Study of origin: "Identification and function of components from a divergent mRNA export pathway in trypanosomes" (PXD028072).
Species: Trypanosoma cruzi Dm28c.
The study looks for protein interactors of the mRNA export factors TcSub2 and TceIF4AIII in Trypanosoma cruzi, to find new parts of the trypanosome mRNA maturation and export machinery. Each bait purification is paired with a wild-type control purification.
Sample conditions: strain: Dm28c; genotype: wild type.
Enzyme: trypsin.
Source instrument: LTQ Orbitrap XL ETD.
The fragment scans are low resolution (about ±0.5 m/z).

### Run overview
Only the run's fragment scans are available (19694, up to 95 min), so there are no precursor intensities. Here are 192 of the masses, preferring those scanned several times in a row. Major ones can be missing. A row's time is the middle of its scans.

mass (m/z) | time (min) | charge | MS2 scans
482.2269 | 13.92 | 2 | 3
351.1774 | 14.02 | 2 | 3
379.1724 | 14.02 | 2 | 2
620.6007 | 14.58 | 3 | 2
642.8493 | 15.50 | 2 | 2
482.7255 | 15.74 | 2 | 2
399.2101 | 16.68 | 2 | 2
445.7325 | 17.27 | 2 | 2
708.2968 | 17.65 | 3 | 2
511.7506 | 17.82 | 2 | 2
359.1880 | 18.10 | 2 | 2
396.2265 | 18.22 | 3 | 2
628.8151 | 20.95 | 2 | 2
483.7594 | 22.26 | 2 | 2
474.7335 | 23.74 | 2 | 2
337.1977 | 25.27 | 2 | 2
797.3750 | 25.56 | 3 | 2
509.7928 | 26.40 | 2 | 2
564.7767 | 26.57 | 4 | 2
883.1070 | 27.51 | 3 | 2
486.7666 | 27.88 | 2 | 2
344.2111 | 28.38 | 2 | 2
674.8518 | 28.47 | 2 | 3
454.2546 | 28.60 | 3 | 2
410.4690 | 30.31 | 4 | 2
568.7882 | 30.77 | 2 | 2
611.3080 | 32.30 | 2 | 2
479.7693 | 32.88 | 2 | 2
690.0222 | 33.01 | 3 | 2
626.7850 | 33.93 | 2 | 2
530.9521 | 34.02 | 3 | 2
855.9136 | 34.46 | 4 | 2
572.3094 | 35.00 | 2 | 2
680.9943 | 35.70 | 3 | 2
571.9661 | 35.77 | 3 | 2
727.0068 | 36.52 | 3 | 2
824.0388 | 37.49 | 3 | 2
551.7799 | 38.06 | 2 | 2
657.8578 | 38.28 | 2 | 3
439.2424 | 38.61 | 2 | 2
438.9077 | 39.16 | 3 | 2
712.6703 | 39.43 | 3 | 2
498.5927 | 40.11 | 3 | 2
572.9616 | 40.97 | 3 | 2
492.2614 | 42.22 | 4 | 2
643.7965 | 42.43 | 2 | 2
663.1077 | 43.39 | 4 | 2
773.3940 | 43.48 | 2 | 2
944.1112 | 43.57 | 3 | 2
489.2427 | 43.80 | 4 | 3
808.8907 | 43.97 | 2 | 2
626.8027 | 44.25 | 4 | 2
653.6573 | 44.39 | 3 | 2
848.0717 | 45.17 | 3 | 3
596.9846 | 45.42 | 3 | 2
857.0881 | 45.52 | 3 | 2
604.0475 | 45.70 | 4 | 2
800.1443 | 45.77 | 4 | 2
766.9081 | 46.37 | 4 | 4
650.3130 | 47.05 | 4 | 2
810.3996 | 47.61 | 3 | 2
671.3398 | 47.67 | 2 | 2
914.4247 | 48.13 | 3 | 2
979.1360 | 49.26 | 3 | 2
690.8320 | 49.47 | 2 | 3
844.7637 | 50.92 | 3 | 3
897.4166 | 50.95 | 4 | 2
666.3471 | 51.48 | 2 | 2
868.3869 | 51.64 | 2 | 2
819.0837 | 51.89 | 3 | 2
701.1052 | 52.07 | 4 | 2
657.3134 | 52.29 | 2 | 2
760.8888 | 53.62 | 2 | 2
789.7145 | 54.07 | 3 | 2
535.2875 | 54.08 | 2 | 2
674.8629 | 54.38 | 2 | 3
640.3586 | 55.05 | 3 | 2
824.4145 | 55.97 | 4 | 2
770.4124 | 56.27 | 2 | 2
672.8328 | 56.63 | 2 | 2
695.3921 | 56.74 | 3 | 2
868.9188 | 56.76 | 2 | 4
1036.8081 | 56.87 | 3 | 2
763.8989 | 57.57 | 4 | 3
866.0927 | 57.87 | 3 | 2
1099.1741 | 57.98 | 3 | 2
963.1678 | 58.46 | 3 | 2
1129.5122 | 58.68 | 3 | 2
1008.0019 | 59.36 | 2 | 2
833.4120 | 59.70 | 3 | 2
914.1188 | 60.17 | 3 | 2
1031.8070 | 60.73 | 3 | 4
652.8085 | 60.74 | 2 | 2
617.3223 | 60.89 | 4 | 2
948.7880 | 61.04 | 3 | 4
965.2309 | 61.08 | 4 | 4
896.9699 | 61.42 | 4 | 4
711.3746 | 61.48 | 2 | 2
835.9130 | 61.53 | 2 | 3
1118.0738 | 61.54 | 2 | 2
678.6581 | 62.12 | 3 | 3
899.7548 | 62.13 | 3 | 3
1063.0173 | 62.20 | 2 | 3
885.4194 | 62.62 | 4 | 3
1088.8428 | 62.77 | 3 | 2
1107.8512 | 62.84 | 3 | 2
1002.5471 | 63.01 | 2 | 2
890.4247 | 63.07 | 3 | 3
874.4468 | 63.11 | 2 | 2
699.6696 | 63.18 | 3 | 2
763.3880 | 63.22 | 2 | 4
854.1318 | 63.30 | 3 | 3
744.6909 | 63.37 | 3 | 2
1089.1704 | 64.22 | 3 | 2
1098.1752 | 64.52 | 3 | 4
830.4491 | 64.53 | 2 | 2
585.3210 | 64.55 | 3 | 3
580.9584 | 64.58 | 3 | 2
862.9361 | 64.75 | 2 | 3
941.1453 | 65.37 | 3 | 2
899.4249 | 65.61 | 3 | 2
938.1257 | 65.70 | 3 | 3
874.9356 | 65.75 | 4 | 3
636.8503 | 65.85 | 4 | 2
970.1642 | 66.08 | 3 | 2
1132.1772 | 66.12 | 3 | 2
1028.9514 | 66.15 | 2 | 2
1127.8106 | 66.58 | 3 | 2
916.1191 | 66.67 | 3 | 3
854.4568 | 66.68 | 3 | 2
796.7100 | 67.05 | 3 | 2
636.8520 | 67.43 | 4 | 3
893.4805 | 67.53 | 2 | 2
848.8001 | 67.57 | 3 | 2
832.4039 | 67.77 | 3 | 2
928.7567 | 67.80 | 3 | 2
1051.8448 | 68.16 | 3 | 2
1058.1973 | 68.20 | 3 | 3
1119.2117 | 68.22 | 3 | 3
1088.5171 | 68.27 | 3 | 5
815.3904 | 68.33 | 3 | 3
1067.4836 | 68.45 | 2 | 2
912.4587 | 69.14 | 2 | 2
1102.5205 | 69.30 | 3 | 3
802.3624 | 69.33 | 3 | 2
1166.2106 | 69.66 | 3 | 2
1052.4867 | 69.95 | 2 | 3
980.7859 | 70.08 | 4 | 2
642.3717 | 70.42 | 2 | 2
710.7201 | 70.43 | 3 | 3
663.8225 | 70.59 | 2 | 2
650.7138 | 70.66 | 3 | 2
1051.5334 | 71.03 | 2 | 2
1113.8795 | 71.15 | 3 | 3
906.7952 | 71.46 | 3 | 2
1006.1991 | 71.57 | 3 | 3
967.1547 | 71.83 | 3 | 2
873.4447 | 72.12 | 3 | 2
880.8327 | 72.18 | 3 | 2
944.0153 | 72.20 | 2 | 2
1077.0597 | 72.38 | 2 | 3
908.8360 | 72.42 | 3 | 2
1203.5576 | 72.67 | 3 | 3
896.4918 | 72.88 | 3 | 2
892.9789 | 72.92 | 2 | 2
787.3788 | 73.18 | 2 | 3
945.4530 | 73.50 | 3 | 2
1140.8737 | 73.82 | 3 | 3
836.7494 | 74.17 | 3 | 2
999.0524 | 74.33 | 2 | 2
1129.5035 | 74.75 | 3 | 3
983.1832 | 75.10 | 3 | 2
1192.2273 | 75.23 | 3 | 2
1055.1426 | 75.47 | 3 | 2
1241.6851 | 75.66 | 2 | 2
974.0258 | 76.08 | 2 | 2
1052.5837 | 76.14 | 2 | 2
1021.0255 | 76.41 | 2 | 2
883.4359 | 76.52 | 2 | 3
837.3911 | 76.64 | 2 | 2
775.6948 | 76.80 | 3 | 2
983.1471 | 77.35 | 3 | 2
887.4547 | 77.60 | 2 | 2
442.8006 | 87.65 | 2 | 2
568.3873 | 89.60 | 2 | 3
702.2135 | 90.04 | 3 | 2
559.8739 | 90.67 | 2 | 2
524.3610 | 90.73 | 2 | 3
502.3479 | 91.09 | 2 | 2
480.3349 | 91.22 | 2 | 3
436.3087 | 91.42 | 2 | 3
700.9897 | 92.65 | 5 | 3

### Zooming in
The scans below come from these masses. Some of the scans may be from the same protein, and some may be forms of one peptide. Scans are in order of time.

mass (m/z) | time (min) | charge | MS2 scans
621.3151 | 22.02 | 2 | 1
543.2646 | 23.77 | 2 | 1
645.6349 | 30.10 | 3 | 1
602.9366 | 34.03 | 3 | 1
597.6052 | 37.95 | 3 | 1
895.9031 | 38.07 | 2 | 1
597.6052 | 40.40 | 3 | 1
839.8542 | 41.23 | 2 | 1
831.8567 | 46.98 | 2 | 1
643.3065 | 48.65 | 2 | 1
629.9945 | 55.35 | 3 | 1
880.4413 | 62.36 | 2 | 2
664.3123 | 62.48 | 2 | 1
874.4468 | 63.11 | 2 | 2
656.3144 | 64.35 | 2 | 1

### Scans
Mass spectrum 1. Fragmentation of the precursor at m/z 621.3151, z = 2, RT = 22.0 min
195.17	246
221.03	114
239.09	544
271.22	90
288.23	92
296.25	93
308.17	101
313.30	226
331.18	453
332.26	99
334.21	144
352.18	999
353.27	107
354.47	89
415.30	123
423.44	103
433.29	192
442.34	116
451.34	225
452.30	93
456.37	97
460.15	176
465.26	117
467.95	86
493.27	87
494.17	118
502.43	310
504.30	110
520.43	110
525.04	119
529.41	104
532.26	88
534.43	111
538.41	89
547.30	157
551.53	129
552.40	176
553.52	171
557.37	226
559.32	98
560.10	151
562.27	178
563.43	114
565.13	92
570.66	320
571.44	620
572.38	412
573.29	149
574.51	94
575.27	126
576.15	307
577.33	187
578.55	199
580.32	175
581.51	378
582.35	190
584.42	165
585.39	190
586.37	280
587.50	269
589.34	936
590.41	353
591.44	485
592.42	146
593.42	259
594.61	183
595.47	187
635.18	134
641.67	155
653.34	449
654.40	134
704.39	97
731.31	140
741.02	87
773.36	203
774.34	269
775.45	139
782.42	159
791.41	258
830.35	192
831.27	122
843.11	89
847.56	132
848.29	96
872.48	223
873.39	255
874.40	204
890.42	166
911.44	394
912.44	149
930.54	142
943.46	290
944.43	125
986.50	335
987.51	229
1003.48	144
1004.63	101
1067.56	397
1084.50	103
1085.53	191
Best match: THLVSDEERR (confidence 0.99)
Assignments:
- y2, 331.18
- y4, 589.34
- y5, 704.39
- y6, 791.41
- y7, 890.42
- y8, 1003.48
- y8 2+, 502.43
- y9 2+, 570.66
- b2, 239.09
- b3, 352.18
- b4, 451.34
- b5, 538.41
- b6, 653.34
- b7, 782.42
- b8, 911.44
- b9, 1067.56
- y6-H2O, 773.36
- y6-NH3, 774.34
- y7-H2O, 872.48
- y7-NH3, 873.39
- b2-H2O, 221.03
- b3-H2O, 334.21
- b4-H2O, 433.29
- b3 13C, 353.27
- b4 13C, 452.30
- y4 13C, 590.41
- b6 13C, 654.40
- y6-NH3 13C, 775.45
- b8 13C, 912.44
- y8 13C, 1004.63

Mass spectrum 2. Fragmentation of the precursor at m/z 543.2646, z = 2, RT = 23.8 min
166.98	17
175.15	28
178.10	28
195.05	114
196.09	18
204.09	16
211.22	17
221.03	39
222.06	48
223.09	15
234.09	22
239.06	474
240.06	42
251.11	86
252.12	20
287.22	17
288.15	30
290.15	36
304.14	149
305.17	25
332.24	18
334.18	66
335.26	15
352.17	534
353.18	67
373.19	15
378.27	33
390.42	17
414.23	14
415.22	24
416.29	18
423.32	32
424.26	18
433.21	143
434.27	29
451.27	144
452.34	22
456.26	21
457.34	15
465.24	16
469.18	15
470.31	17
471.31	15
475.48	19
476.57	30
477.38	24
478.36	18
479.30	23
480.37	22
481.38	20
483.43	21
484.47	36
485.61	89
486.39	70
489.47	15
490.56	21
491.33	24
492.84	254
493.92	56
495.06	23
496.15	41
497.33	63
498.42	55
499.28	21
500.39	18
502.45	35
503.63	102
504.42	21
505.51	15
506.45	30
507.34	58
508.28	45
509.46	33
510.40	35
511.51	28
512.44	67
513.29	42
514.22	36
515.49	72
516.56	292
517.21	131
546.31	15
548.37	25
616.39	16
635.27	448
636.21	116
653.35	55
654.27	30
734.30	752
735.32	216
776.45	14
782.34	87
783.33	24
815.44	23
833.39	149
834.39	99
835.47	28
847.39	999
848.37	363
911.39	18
Against scan 1, the neutral mass is about 156.10 Da lighter. Recurring here: that scan's b2, b3, b4, b6 and b7. Moved by the same mass: scan 1's y2 to 175.15 (y1 here), y4 to 433.21 (y3 here), y6 to 635.27 (y5 here), y7 to 734.30 (y6 here), y8 to 847.39 (y7 here).
Best match: THLVSDEER (confidence 0.99)
Assignments:
- y1, 175.15
- y2, 304.14
- y3, 433.21
- y5, 635.27
- y6, 734.30
- y7, 847.39
- y8 2+, 492.84
- b2, 239.06
- b3, 352.17
- b4, 451.27
- b6, 653.35
- b7, 782.34
- b2-H2O, 221.03
- b3-H2O, 334.18
- b3 13C, 353.18
- y3 13C, 434.27
- b4 13C, 452.34
- y5 13C, 636.21
- b6 13C, 654.27
- y6 13C, 735.32
- b7 13C, 783.33
- y7 13C, 848.37

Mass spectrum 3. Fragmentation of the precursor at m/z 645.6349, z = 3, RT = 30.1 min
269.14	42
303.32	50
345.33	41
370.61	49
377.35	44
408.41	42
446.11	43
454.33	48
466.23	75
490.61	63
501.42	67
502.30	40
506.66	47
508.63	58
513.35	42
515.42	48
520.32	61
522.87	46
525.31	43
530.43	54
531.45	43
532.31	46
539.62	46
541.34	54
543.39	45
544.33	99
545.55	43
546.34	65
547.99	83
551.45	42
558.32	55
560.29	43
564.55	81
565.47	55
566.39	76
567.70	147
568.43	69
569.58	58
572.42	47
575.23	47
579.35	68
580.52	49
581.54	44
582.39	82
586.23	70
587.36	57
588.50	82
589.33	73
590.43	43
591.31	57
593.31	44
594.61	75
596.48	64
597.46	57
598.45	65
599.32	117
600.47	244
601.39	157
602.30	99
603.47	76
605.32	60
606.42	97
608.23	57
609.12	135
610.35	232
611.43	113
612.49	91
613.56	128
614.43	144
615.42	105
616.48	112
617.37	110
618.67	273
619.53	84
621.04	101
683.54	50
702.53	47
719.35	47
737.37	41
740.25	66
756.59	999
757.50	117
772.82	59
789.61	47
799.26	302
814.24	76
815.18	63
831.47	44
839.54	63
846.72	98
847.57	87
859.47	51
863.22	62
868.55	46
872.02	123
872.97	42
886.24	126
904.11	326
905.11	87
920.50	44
Best match: KDM[+15.9949]TNLSNEEQYYRK (confidence 0.99)
Assignments:
- y2, 303.32
- y9 2+, 609.12
- y13 2+, 846.72
- y14 2+, 904.11
- b5, 606.42
- b6, 719.35
- b8, 920.50

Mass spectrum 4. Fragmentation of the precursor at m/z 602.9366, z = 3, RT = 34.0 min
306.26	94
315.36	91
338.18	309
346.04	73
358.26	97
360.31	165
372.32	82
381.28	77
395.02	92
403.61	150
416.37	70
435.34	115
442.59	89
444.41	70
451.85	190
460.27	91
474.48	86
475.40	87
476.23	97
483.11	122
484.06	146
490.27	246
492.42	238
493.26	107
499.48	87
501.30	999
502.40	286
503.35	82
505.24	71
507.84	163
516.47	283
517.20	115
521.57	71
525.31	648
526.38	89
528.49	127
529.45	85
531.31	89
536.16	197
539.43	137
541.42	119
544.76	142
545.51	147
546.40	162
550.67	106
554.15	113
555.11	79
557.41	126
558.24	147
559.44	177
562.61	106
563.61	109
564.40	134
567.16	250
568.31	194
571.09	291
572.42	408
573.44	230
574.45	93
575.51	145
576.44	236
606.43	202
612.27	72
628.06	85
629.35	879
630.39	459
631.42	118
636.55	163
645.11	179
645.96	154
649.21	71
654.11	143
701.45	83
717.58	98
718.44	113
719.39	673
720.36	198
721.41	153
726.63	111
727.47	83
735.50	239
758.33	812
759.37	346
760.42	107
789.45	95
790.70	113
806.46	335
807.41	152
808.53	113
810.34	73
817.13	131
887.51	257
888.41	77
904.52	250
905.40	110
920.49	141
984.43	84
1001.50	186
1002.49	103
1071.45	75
Compared with scan 3, the neutral mass is about 128.09 Da lighter. Recurring here: scan 3's b5, b6 and b8. Moved by the same mass, divided by the ion's charge: that scan's y9 2+ to 544.76 (y8 2+ here).
Best match: KDM[+15.9949]TNLSNEEQYYR (confidence 0.99)
Assignments:
- y2, 338.18
- y3, 501.30
- y4, 629.35
- y5, 758.33
- y6, 887.51
- y6 2+, 444.41
- y7, 1001.50
- y8 2+, 544.76
- b5, 606.43
- b6, 719.39
- b7, 806.46
- b8, 920.49
- b9 2+, 525.31
- b11 2+, 654.11
- b12 2+, 735.50
- b13 2+, 817.13
- y4-NH3, 612.27
- y8-NH3, 1071.45
- y3 13C, 502.40
- y4 13C, 630.39
- b6 13C, 720.36
- y5 13C, 759.37
- b7 13C, 807.41
- y6 13C, 888.41
- y7 13C, 1002.49

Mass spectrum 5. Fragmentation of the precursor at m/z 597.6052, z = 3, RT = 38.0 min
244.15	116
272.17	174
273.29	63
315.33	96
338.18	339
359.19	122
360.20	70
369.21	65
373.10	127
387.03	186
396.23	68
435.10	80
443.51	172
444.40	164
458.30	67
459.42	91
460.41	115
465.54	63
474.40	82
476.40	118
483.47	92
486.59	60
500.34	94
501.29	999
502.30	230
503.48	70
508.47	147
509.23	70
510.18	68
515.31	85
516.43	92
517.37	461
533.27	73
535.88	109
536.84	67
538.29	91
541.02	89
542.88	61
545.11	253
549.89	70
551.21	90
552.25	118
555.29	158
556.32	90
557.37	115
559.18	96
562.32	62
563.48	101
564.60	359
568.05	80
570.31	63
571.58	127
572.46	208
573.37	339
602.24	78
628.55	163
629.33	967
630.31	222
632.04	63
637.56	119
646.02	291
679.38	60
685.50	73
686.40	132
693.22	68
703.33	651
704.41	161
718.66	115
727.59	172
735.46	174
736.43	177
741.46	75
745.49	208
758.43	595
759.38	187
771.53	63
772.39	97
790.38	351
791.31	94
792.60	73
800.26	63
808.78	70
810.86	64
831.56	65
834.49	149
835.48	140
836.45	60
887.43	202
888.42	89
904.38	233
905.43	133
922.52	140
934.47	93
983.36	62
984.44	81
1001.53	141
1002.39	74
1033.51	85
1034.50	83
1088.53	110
Relative to scan 4, this peptide measures about 15.99 Da lighter. The peaks in common include scan 4's y2, y3, y4, y5, y6 and y7. Shifted by that mass, divided by the ion's charge: that scan's b6 to 703.33, b7 to 790.38, b8 to 904.38, b9 2+ to 517.37, b11 2+ to 646.02.
Best match: KDMTNLSNEEQYYR (confidence 0.99)
Assignments:
- y2, 338.18
- y3, 501.29
- y4, 629.33
- y4 2+, 315.33
- y5, 758.43
- y6, 887.43
- y7, 1001.53
- y8, 1088.53
- b2, 244.15
- b6, 703.33
- b7, 790.38
- b8, 904.38
- b9, 1033.51
- b9 2+, 517.37
- b11 2+, 646.02
- b12 2+, 727.59
- b13 2+, 808.78
- y7-NH3, 984.44
- b4-H2O, 458.30
- b7-H2O, 772.39
- a5, 562.32
- y3 13C, 502.30
- y4 13C, 630.31
- b6 13C, 704.41
- y5 13C, 759.38
- b7 13C, 791.31
- y6 13C, 888.42
- b8 13C, 905.43
- y7 13C, 1002.39

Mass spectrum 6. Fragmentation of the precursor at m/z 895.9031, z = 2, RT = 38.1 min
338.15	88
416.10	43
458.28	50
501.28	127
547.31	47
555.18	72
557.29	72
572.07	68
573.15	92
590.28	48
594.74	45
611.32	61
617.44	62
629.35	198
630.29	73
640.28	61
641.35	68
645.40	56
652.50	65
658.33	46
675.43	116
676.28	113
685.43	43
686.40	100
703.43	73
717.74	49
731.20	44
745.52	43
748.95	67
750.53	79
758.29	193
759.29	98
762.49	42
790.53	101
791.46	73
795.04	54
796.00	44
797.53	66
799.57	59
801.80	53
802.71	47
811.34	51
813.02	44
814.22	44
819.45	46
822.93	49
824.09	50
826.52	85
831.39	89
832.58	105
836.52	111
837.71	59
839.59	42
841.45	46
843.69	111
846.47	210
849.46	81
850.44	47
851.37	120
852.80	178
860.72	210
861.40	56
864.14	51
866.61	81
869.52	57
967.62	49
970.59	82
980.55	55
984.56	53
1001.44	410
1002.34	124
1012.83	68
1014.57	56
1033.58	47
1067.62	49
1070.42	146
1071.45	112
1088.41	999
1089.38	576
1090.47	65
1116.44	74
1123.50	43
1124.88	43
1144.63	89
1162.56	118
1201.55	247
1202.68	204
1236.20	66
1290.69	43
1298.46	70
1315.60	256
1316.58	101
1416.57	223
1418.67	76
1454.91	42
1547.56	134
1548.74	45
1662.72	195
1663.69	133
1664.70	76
Same neutral mass as scan 5, in a different charge state and at about the same time. Shared peaks include scan 5's b6, b9, y2, y3, y4, y5, y7 and y8.
Best match: KDMTNLSNEEQYYR (confidence 0.99)
Assignments:
- y2, 338.15
- y3, 501.28
- y4, 629.35
- y5, 758.29
- y7, 1001.44
- y8, 1088.41
- y9, 1201.55
- y10, 1315.60
- y10 2+, 658.33
- y11, 1416.57
- y12, 1547.56
- y13, 1662.72
- b5, 590.28
- b6, 703.43
- b9, 1033.58
- b10, 1162.56
- b11, 1290.69
- y4-H2O, 611.32
- y8-H2O, 1070.42
- b4-H2O, 458.28
- b5-NH3, 573.15
- b6-H2O, 685.43
- b6-NH3, 686.40
- a6, 675.43
- y4 13C, 630.29
- y5 13C, 759.29
- y7 13C, 1002.34
- y8 13C, 1089.38
- y9 13C, 1202.68
- y10 13C, 1316.58
- y12 13C, 1548.74
- y13 13C, 1663.69

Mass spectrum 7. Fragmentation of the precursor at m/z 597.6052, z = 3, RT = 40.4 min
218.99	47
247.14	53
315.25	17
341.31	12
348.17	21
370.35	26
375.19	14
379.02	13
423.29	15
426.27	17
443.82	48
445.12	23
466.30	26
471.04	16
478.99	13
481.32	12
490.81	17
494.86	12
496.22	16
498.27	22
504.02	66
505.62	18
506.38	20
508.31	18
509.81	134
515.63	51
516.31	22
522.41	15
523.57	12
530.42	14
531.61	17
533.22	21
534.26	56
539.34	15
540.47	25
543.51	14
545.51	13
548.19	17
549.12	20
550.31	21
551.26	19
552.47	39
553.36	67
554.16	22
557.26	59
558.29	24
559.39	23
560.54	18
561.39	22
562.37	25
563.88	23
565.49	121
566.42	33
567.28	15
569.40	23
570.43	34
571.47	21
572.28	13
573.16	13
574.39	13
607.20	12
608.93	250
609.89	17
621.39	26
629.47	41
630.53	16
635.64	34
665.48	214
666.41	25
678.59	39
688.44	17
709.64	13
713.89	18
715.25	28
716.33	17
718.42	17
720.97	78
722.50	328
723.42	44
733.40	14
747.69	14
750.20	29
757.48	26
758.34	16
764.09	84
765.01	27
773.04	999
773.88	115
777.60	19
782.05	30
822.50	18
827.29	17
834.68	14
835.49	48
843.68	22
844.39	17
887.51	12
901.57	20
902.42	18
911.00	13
Best match: DMTNLSNEEQYYRK (confidence 0.99)
Assignments:
- y3, 466.30
- y4, 629.47
- y5, 757.48
- y8 2+, 565.49
- y9 2+, 608.93
- y10 2+, 665.48
- y11 2+, 722.50
- y12 2+, 773.04
- b2, 247.14
- b3, 348.17
- y12-H2O 2+, 764.09
- y12-H2O 3+, 509.81
- y4 13C, 630.53
- y5 13C, 758.34

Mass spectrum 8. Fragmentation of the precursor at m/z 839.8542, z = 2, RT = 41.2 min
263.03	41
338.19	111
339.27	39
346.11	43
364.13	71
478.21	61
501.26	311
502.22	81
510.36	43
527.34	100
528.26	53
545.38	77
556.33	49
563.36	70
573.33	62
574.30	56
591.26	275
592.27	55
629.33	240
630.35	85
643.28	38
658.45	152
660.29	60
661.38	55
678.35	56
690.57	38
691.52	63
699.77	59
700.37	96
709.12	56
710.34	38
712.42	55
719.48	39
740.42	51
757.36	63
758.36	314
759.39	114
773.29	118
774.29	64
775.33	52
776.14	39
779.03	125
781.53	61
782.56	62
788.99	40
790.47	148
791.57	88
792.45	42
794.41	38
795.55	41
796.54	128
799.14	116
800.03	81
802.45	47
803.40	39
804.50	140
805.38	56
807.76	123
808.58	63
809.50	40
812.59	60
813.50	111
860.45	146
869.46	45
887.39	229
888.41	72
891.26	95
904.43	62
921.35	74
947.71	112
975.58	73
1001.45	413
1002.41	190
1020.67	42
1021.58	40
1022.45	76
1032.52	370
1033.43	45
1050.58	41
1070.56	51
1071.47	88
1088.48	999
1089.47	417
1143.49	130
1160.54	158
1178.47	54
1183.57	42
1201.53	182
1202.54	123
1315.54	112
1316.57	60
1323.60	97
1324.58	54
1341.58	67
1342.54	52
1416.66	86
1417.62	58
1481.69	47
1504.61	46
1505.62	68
Compared with scan 4, this peptide measures about 128.09 Da lighter. The peaks in common include that scan's y2, y3, y4, y5, y6 and y7. Moved by the same mass: scan 4's b5 to 478.21 (b4 here), b6 to 591.26 (b5 here), b7 to 678.35 (b6 here).
Best match: DM[+15.9949]TNLSNEEQYYR (confidence 0.99)
Assignments:
- y2, 338.19
- y3, 501.26
- y4, 629.33
- y5, 758.36
- y6, 887.39
- y7, 1001.45
- y8, 1088.48
- y9, 1201.53
- y10, 1315.54
- y10 2+, 658.45
- y11, 1416.66
- b2, 263.03
- b3, 364.13
- b4, 478.21
- b5, 591.26
- b6, 678.35
- b8, 921.35
- b10, 1178.47
- b11, 1341.58
- b12, 1504.61
- y5-H2O, 740.42
- y6-H2O, 869.46
- y8-H2O, 1070.56
- y8-NH3, 1071.47
- y9-H2O, 1183.57
- b3-H2O, 346.11
- b5-H2O, 573.33
- b6-H2O, 660.29
- b8-NH3, 904.43
- b9-H2O, 1032.52
- b10-H2O, 1160.54
- b11-H2O, 1323.60
- a9, 1022.45
- y3 13C, 502.22
- b5 13C, 592.27
- y4 13C, 630.35
- y5 13C, 759.39
- y6 13C, 888.41
- y7 13C, 1002.41
- y8 13C, 1089.47
- y9 13C, 1202.54
- y10 13C, 1316.57
- b11 13C, 1342.54
- y11 13C, 1417.62

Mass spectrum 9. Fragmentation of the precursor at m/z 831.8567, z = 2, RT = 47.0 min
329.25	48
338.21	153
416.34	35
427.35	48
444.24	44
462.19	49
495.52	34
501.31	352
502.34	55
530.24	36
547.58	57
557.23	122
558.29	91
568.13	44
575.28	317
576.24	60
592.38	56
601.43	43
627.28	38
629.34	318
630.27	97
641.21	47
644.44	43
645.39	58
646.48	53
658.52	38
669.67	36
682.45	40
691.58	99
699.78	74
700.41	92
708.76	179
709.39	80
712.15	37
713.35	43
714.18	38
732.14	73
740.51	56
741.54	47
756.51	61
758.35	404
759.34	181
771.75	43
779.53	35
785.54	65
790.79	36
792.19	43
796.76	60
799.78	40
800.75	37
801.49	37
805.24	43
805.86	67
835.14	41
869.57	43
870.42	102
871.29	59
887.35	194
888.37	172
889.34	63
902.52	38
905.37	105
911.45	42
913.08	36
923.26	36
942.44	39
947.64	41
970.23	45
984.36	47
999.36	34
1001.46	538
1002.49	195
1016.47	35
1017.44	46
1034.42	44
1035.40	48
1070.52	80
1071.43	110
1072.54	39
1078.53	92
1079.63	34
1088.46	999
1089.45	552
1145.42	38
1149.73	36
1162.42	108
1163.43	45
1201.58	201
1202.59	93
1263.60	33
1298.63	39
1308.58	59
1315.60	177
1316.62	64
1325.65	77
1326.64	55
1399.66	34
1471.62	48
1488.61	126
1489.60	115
Against scan 8, this peptide measures about 15.99 Da lighter. Recurring here: that scan's y2, y3, y4, y5, y7, y8, y9 and y10. Moved by the same mass: scan 8's b4 to 462.19, b5 to 575.28, b8 to 905.37, b10 to 1162.42, b11 to 1325.65.
Best match: DMTNLSNEEQYYR (confidence 0.99)
Assignments:
- y2, 338.21
- y3, 501.31
- y4, 629.34
- y5, 758.35
- y7, 1001.46
- y8, 1088.46
- y9, 1201.58
- y10, 1315.60
- y11 2+, 708.76
- b4, 462.19
- b5, 575.28
- b8, 905.37
- b9, 1034.42
- b10, 1162.42
- b11, 1325.65
- b12, 1488.61
- y6-NH3, 870.42
- y8-H2O, 1070.52
- y8-NH3, 1071.43
- y10-NH3, 1298.63
- y11-NH3, 1399.66
- b5-H2O, 557.23
- b9-H2O, 1016.47
- b9-NH3, 1017.44
- b10-NH3, 1145.42
- b11-NH3, 1308.58
- b12-NH3, 1471.62
- y6 or b8-H2O, 887.35
- y3 13C, 502.34
- b5 13C, 576.24
- y4 13C, 630.27
- y6-NH3 13C, 871.29
- y7 13C, 1002.49
- y8-NH3 13C, 1072.54
- y8 13C, 1089.45
- b10 13C, 1163.43
- y9 13C, 1202.59
- y10 13C, 1316.62
- b11 13C, 1326.64
- b12 13C, 1489.60

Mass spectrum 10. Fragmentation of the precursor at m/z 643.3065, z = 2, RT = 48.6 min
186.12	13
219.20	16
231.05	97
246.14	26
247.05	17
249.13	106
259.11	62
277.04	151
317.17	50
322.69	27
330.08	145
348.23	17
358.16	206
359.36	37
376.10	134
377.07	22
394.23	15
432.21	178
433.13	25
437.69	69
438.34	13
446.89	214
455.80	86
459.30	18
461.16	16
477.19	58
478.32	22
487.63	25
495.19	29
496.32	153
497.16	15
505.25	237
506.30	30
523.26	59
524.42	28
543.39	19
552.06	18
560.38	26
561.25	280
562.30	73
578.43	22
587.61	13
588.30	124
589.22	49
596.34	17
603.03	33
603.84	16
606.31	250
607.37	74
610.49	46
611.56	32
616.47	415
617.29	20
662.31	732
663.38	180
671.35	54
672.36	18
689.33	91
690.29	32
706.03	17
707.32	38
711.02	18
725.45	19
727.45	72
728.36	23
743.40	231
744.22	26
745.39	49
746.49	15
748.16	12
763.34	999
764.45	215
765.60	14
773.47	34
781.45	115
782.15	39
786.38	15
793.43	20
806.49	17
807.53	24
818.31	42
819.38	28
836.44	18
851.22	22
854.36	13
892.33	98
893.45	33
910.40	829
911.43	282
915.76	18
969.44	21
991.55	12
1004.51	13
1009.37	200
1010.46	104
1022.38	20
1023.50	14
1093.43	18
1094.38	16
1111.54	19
Best match: EFVFTTEDAAR (confidence 0.99)
Assignments:
- y2, 246.14
- y3, 317.17
- y4, 432.21
- y5, 561.25
- y6, 662.31
- y7, 763.34
- y8, 910.40
- y8 2+, 455.80
- y9, 1009.37
- b2, 277.04
- b3, 376.10
- b4, 523.26
- b8, 969.44
- y7-H2O, 745.39
- y8-H2O, 892.33
- y8-H2O 2+, 446.89
- y9-H2O 2+, 496.32
- b2-H2O, 259.11
- b3-H2O, 358.16
- b4-H2O, 505.25
- b5-H2O, 606.31
- b6-H2O, 707.32
- a2, 249.13
- a4, 495.19
- b3-H2O 13C, 359.36
- b3 13C, 377.07
- y4 13C, 433.13
- b4-H2O 13C, 506.30
- y5 13C, 562.30
- b5-H2O 13C, 607.37
- y6 13C, 663.38
- y7-H2O 13C, 746.49
- y7 13C, 764.45
- y8 13C, 911.43
- y9 13C, 1010.46

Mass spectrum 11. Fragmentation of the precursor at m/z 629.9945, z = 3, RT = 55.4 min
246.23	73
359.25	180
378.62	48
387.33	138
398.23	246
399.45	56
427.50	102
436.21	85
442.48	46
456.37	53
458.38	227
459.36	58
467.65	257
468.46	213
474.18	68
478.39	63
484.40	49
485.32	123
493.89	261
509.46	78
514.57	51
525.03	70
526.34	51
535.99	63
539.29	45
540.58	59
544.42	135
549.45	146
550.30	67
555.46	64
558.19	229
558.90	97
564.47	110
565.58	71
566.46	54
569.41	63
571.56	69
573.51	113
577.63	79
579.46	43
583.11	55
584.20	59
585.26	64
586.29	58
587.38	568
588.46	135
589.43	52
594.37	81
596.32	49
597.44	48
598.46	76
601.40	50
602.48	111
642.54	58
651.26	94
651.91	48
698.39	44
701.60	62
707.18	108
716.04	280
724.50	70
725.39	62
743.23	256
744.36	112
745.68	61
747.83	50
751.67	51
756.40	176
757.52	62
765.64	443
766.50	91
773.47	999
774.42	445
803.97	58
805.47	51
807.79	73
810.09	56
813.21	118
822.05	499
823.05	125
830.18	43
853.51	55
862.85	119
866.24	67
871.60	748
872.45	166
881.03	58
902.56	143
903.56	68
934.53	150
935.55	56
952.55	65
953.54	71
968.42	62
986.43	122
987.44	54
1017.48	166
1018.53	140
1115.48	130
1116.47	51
Best match: KGVLSEEQDEWEVLVK (confidence 0.99)
Assignments:
- y2, 246.23
- y3, 359.25
- y4, 458.38
- y5, 587.38
- y6, 773.47
- y6 2+, 387.33
- y7, 902.56
- y8, 1017.48
- y8 2+, 509.46
- y9 2+, 573.51
- b4, 398.23
- b5, 485.32
- b8 2+, 436.21
- b9, 986.43
- b9 2+, 493.89
- b10, 1115.48
- b10 2+, 558.19
- b11 2+, 651.26
- b12 2+, 716.04
- b13 2+, 765.64
- b14 2+, 822.05
- b15 2+, 871.60
- y5-H2O, 569.41
- y9-H2O 2+, 564.47
- b6-H2O, 596.32
- b9-H2O, 968.42
- b10-H2O 2+, 549.45
- y6-NH3 or b13-H2O 2+, 756.40
- y4 13C, 459.36
- y5 13C, 588.46
- y6 13C, 774.42
- y7 13C, 903.56
- b9 13C, 987.44
- b10 13C, 1116.47

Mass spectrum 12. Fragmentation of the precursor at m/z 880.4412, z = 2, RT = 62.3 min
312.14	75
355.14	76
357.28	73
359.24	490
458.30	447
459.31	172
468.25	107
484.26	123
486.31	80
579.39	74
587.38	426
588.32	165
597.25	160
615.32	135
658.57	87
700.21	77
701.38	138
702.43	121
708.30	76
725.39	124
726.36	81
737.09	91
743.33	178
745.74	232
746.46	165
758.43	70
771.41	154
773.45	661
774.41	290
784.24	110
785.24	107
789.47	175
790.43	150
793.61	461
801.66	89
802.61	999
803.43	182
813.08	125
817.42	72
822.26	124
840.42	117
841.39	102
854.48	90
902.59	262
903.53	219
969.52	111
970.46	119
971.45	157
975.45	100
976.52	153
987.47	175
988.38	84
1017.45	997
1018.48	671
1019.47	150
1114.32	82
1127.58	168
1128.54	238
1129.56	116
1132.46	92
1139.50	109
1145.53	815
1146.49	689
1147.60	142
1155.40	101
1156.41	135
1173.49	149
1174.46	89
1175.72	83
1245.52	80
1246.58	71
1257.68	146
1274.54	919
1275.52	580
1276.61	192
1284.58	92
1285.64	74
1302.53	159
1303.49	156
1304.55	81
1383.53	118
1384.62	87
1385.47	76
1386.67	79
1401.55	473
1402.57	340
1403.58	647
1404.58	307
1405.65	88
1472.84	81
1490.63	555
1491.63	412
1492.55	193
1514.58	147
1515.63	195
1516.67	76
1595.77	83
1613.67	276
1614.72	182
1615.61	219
Relative to scan 11, the neutral mass is about 128.09 Da lighter. The peaks in common include that scan's y3, y4, y5, y6, y7 and y8. Moved by the same mass: scan 11's b5 to 357.28 (b4 here), b10 to 987.47 (b9 here).
Best match: GVLSEEQDEWEVLVK (confidence 0.99)
Assignments:
- y3, 359.24
- y4, 458.30
- y5, 587.38
- y6, 773.45
- y7, 902.59
- y8, 1017.45
- y9, 1145.53
- y10, 1274.54
- y11, 1403.58
- y12, 1490.63
- y13 2+, 802.61
- b4, 357.28
- b5, 486.31
- b6, 615.32
- b7, 743.33
- b9, 987.47
- b10, 1173.49
- b11, 1302.53
- b12, 1401.55
- b13, 1514.58
- b14, 1613.67
- y9-NH3, 1128.54
- y11-NH3, 1386.67
- b5-H2O, 468.25
- b6-H2O, 597.25
- b10-H2O, 1155.40
- b10-NH3, 1156.41
- b11-H2O, 1284.58
- b12-H2O, 1383.53
- b14-H2O, 1595.77
- y4 13C, 459.31
- y5 13C, 588.32
- y6 13C, 774.41
- b9 13C, 988.38
- y8 13C, 1018.48
- y9-NH3 13C, 1129.56
- y9 13C, 1146.49
- b10 13C, 1174.46
- y10 13C, 1275.52
- b11-H2O 13C, 1285.64
- b11 13C, 1303.49
- b12-H2O 13C, 1384.62
- b12 13C, 1402.57
- y11 13C, 1404.58
- y12 13C, 1491.63
- b14 13C, 1614.72

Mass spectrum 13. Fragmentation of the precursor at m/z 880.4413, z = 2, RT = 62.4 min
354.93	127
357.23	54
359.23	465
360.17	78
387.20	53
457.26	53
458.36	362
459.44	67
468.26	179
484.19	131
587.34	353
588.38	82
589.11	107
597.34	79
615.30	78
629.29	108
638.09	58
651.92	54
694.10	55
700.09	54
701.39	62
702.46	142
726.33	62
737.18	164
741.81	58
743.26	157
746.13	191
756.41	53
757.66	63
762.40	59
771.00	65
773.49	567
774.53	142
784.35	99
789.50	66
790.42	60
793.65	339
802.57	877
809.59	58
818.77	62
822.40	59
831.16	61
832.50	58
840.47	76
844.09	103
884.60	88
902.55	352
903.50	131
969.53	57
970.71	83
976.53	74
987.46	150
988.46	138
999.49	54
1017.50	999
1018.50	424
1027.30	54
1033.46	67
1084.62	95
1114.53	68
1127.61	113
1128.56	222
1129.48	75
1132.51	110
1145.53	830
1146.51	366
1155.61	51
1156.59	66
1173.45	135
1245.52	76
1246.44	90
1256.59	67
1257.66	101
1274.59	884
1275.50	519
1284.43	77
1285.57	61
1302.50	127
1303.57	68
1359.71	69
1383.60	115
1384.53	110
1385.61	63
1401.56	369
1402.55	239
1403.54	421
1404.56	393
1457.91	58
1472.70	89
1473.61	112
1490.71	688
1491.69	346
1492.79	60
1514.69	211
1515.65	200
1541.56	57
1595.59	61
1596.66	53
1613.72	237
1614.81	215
The same precursor as scan 12 and at about the same time. The peaks in common include that scan's y6, y7, y8, y9, y10, y11, y12 and y13 2+.
Best match: GVLSEEQDEWEVLVK (confidence 0.99)
Assignments:
- y3, 359.23
- y4, 458.36
- y5, 587.34
- y6, 773.49
- y7, 902.55
- y8, 1017.50
- y9, 1145.53
- y10, 1274.59
- y11, 1403.54
- y11 2+, 702.46
- y12, 1490.71
- y12 2+, 746.13
- y13 2+, 802.57
- b4, 357.23
- b6, 615.30
- b7, 743.26
- b9, 987.46
- b10, 1173.45
- b11, 1302.50
- b12, 1401.56
- b13, 1514.69
- b14, 1613.72
- y6-NH3, 756.41
- y8-H2O, 999.49
- y9-H2O, 1127.61
- y9-NH3, 1128.56
- y10-H2O, 1256.59
- y10-NH3, 1257.66
- y12-H2O, 1472.70
- y12-NH3, 1473.61
- b5-H2O, 468.26
- b6-H2O, 597.34
- b7-NH3, 726.33
- b8-H2O, 840.47
- b9-H2O, 969.53
- b10-H2O, 1155.61
- b10-NH3, 1156.59
- b11-H2O, 1284.43
- b12-H2O, 1383.60
- y3 13C, 360.17
- y4 13C, 459.44
- y5 13C, 588.38
- y6 13C, 774.53
- y7 13C, 903.50
- y8 13C, 1018.50
- y9-NH3 13C, 1129.48
- y9 13C, 1146.51
- y10 13C, 1275.50
- b11 13C, 1303.57
- b12 13C, 1402.55
- y11 13C, 1404.56
- y12 13C, 1491.69
- b13 13C, 1515.65
- b14 13C, 1614.81

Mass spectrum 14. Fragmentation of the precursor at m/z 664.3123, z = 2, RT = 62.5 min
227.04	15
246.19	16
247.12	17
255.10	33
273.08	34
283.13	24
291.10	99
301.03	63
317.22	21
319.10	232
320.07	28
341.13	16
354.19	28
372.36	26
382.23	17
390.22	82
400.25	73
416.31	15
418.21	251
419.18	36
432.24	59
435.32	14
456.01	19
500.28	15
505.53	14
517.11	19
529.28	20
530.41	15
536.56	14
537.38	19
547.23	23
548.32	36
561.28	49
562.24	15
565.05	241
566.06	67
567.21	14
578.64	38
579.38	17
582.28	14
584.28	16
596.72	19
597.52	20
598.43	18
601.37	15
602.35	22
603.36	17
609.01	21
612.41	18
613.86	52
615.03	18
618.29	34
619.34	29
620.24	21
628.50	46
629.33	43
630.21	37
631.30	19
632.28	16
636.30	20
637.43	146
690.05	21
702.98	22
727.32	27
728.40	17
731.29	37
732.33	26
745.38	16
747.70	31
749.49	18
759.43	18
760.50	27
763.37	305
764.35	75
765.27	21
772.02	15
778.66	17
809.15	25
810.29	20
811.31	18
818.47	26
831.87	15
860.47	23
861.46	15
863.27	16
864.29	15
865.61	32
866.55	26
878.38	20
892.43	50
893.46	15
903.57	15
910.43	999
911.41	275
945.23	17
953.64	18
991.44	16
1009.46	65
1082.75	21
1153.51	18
Relative to scan 10, the neutral mass is about 42.01 Da heavier. Shared peaks include scan 10's y3, y4, y5, y7, y8 and y9. Moved by the same mass: scan 10's b2 to 319.10, b3 to 418.21.
Best match: [+42.0106]-EFVFTTEDAAR (confidence 0.85)
Assignments:
- y3, 317.22
- y4, 432.24
- y5, 561.28
- y7, 763.37
- y8, 910.43
- y9, 1009.46
- b2, 319.10
- b3, 418.21
- y8-H2O, 892.43
- b2-H2O, 301.03
- b3-H2O, 400.25
- b4-H2O, 547.23
- b7-H2O, 878.38
- a2, 291.10
- a3, 390.22
- b3 13C, 419.18
- y5 13C, 562.24
- y7 13C, 764.35
- y8-H2O 13C, 893.46
- y8 13C, 911.41

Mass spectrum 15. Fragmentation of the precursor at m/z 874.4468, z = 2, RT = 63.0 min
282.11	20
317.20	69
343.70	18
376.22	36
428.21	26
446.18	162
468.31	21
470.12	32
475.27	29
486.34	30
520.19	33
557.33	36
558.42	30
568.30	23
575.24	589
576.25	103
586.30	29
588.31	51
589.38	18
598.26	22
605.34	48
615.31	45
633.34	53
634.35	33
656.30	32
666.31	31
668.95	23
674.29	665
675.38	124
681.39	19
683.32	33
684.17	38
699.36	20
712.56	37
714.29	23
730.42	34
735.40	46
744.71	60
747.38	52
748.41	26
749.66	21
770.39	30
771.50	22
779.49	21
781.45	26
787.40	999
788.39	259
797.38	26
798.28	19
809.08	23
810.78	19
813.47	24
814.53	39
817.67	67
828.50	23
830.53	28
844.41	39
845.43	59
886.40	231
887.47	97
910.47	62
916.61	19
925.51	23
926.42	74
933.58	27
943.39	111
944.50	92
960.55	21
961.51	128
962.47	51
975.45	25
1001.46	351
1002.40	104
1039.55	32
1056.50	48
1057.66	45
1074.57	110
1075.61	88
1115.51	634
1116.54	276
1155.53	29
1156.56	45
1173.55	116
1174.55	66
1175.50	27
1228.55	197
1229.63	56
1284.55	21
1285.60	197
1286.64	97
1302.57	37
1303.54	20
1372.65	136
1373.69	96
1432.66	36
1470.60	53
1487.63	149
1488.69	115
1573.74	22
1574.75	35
Best match: LFDSGLNDVLVEEAAR (confidence 0.99)
Assignments:
- y3, 317.20
- y4, 446.18
- y5, 575.24
- y6, 674.29
- y7, 787.40
- y8, 886.40
- y9, 1001.46
- y10, 1115.51
- y11, 1228.55
- y12, 1285.60
- y13, 1372.65
- y14, 1487.63
- b3, 376.22
- b5, 520.19
- b6, 633.34
- b7, 747.38
- b9, 961.51
- b10, 1074.57
- b11, 1173.55
- b12, 1302.57
- b15, 1573.74
- y4-H2O, 428.21
- y6-H2O, 656.30
- y7-NH3, 770.39
- y14-NH3, 1470.60
- b7-NH3, 730.42
- b8-H2O, 844.41
- b9-H2O, 943.39
- b10-H2O, 1056.50
- b11-H2O, 1155.53
- b11-NH3, 1156.56
- b12-H2O, 1284.55
- a6, 605.34
- y5 13C, 576.25
- y6 13C, 675.38
- b7 13C, 748.41
- y7 13C, 788.39
- y8 13C, 887.47
- b9 13C, 962.47
- y9 13C, 1002.40
- b10 13C, 1075.61
- y10 13C, 1116.54
- b11 13C, 1174.55
- y11 13C, 1229.63
- y12 13C, 1286.64
- b12 13C, 1303.54
- y13 13C, 1373.69
- y14 13C, 1488.69

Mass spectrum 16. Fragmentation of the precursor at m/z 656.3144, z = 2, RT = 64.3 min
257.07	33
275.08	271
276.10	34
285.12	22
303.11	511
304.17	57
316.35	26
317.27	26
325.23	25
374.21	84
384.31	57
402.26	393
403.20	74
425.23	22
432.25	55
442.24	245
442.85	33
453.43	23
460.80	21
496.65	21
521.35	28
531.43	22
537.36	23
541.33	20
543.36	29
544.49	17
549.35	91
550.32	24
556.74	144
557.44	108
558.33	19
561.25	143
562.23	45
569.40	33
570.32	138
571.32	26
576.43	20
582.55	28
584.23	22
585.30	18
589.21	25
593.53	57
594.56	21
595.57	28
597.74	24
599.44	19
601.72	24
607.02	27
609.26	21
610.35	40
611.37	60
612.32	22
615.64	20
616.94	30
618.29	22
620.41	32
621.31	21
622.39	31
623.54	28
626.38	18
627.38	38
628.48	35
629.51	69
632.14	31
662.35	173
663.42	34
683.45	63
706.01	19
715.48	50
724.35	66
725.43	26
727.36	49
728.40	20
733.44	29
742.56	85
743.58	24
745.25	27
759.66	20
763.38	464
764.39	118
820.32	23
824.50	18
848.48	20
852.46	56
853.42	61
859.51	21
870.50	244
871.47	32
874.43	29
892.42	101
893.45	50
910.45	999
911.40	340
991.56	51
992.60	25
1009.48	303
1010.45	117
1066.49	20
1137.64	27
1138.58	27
Against scan 10, the neutral mass is about 26.02 Da heavier. Shared peaks include that scan's y4, y5, y6, y7, y8 and y9. Moved by the same mass: scan 10's b2 to 303.11, b3 to 402.26, b4 to 549.35.
Best match: [+26.0157]-EFVFTTEDAAR (confidence 0.85)
Assignments:
- y4, 432.25
- y5, 561.25
- y6, 662.35
- y7, 763.38
- y8, 910.45
- y9, 1009.48
- b2, 303.11
- b3, 402.26
- b4, 549.35
- b9, 1066.49
- b10, 1137.64
- y5-H2O, 543.36
- y8-H2O, 892.42
- y9-H2O, 991.56
- y10-H2O, 1138.58
- b2-H2O, 285.12
- b3-H2O, 384.31
- b6-H2O, 733.44
- a2, 275.08
- a3, 374.21
- a4, 521.35
- a5, 622.39
- a7, 852.46
- b3 13C, 403.20
- b4 13C, 550.32
- y5 13C, 562.23
- y6 13C, 663.42
- y7 13C, 764.39
- y8 13C, 911.40
- y9-H2O 13C, 992.60
- y9 13C, 1010.45

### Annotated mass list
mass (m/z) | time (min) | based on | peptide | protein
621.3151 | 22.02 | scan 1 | THLVSDEERR | Flagellum attachment zone protein 2 (A0A2V2V5M8)
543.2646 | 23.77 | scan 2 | THLVSDEER | Flagellum attachment zone protein 2 (A0A2V2V5M8)
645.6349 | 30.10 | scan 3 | KDM[+15.9949]TNLSNEEQYYRK | Flagellum attachment zone protein 2 (A0A2V2V5M8)
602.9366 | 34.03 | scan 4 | KDM[+15.9949]TNLSNEEQYYR | Flagellum attachment zone protein 2 (A0A2V2V5M8)
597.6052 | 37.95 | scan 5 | KDMTNLSNEEQYYR | Flagellum attachment zone protein 2 (A0A2V2V5M8)
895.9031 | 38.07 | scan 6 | KDMTNLSNEEQYYR | Flagellum attachment zone protein 2 (A0A2V2V5M8)
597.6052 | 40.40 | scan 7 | DMTNLSNEEQYYRK | Flagellum attachment zone protein 2 (A0A2V2V5M8)
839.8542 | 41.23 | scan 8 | DM[+15.9949]TNLSNEEQYYR | Flagellum attachment zone protein 2 (A0A2V2V5M8)
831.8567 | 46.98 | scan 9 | DMTNLSNEEQYYR | Flagellum attachment zone protein 2 (A0A2V2V5M8)
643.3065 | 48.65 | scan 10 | EFVFTTEDAAR | Flagellum attachment zone protein 2 (A0A2V2V5M8)
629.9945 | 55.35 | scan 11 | KGVLSEEQDEWEVLVK | Flagellum attachment zone protein 2 (A0A2V2V5M8)
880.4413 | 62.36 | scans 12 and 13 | GVLSEEQDEWEVLVK | Flagellum attachment zone protein 2 (A0A2V2V5M8)
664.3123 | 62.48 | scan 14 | [+42.0106]-EFVFTTEDAAR | Flagellum attachment zone protein 2 (A0A2V2V5M8)
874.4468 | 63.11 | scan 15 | LFDSGLNDVLVEEAAR | Flagellum attachment zone protein 2 (A0A2V2V5M8)
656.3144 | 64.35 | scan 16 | [+26.0157]-EFVFTTEDAAR | Flagellum attachment zone protein 2 (A0A2V2V5M8)

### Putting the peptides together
- Scans 1, 2, 3, 4, 5, 6, 7, 8, 9, 10, 11, 12, 13, 14, 15 and 16: 10 peptides of Flagellum attachment zone protein 2 (C4B63_41g229, A0A2V2V5M8). These scans cover residues 1152-1161, 1168-1178 and 1212-1257 of its 1420 residues.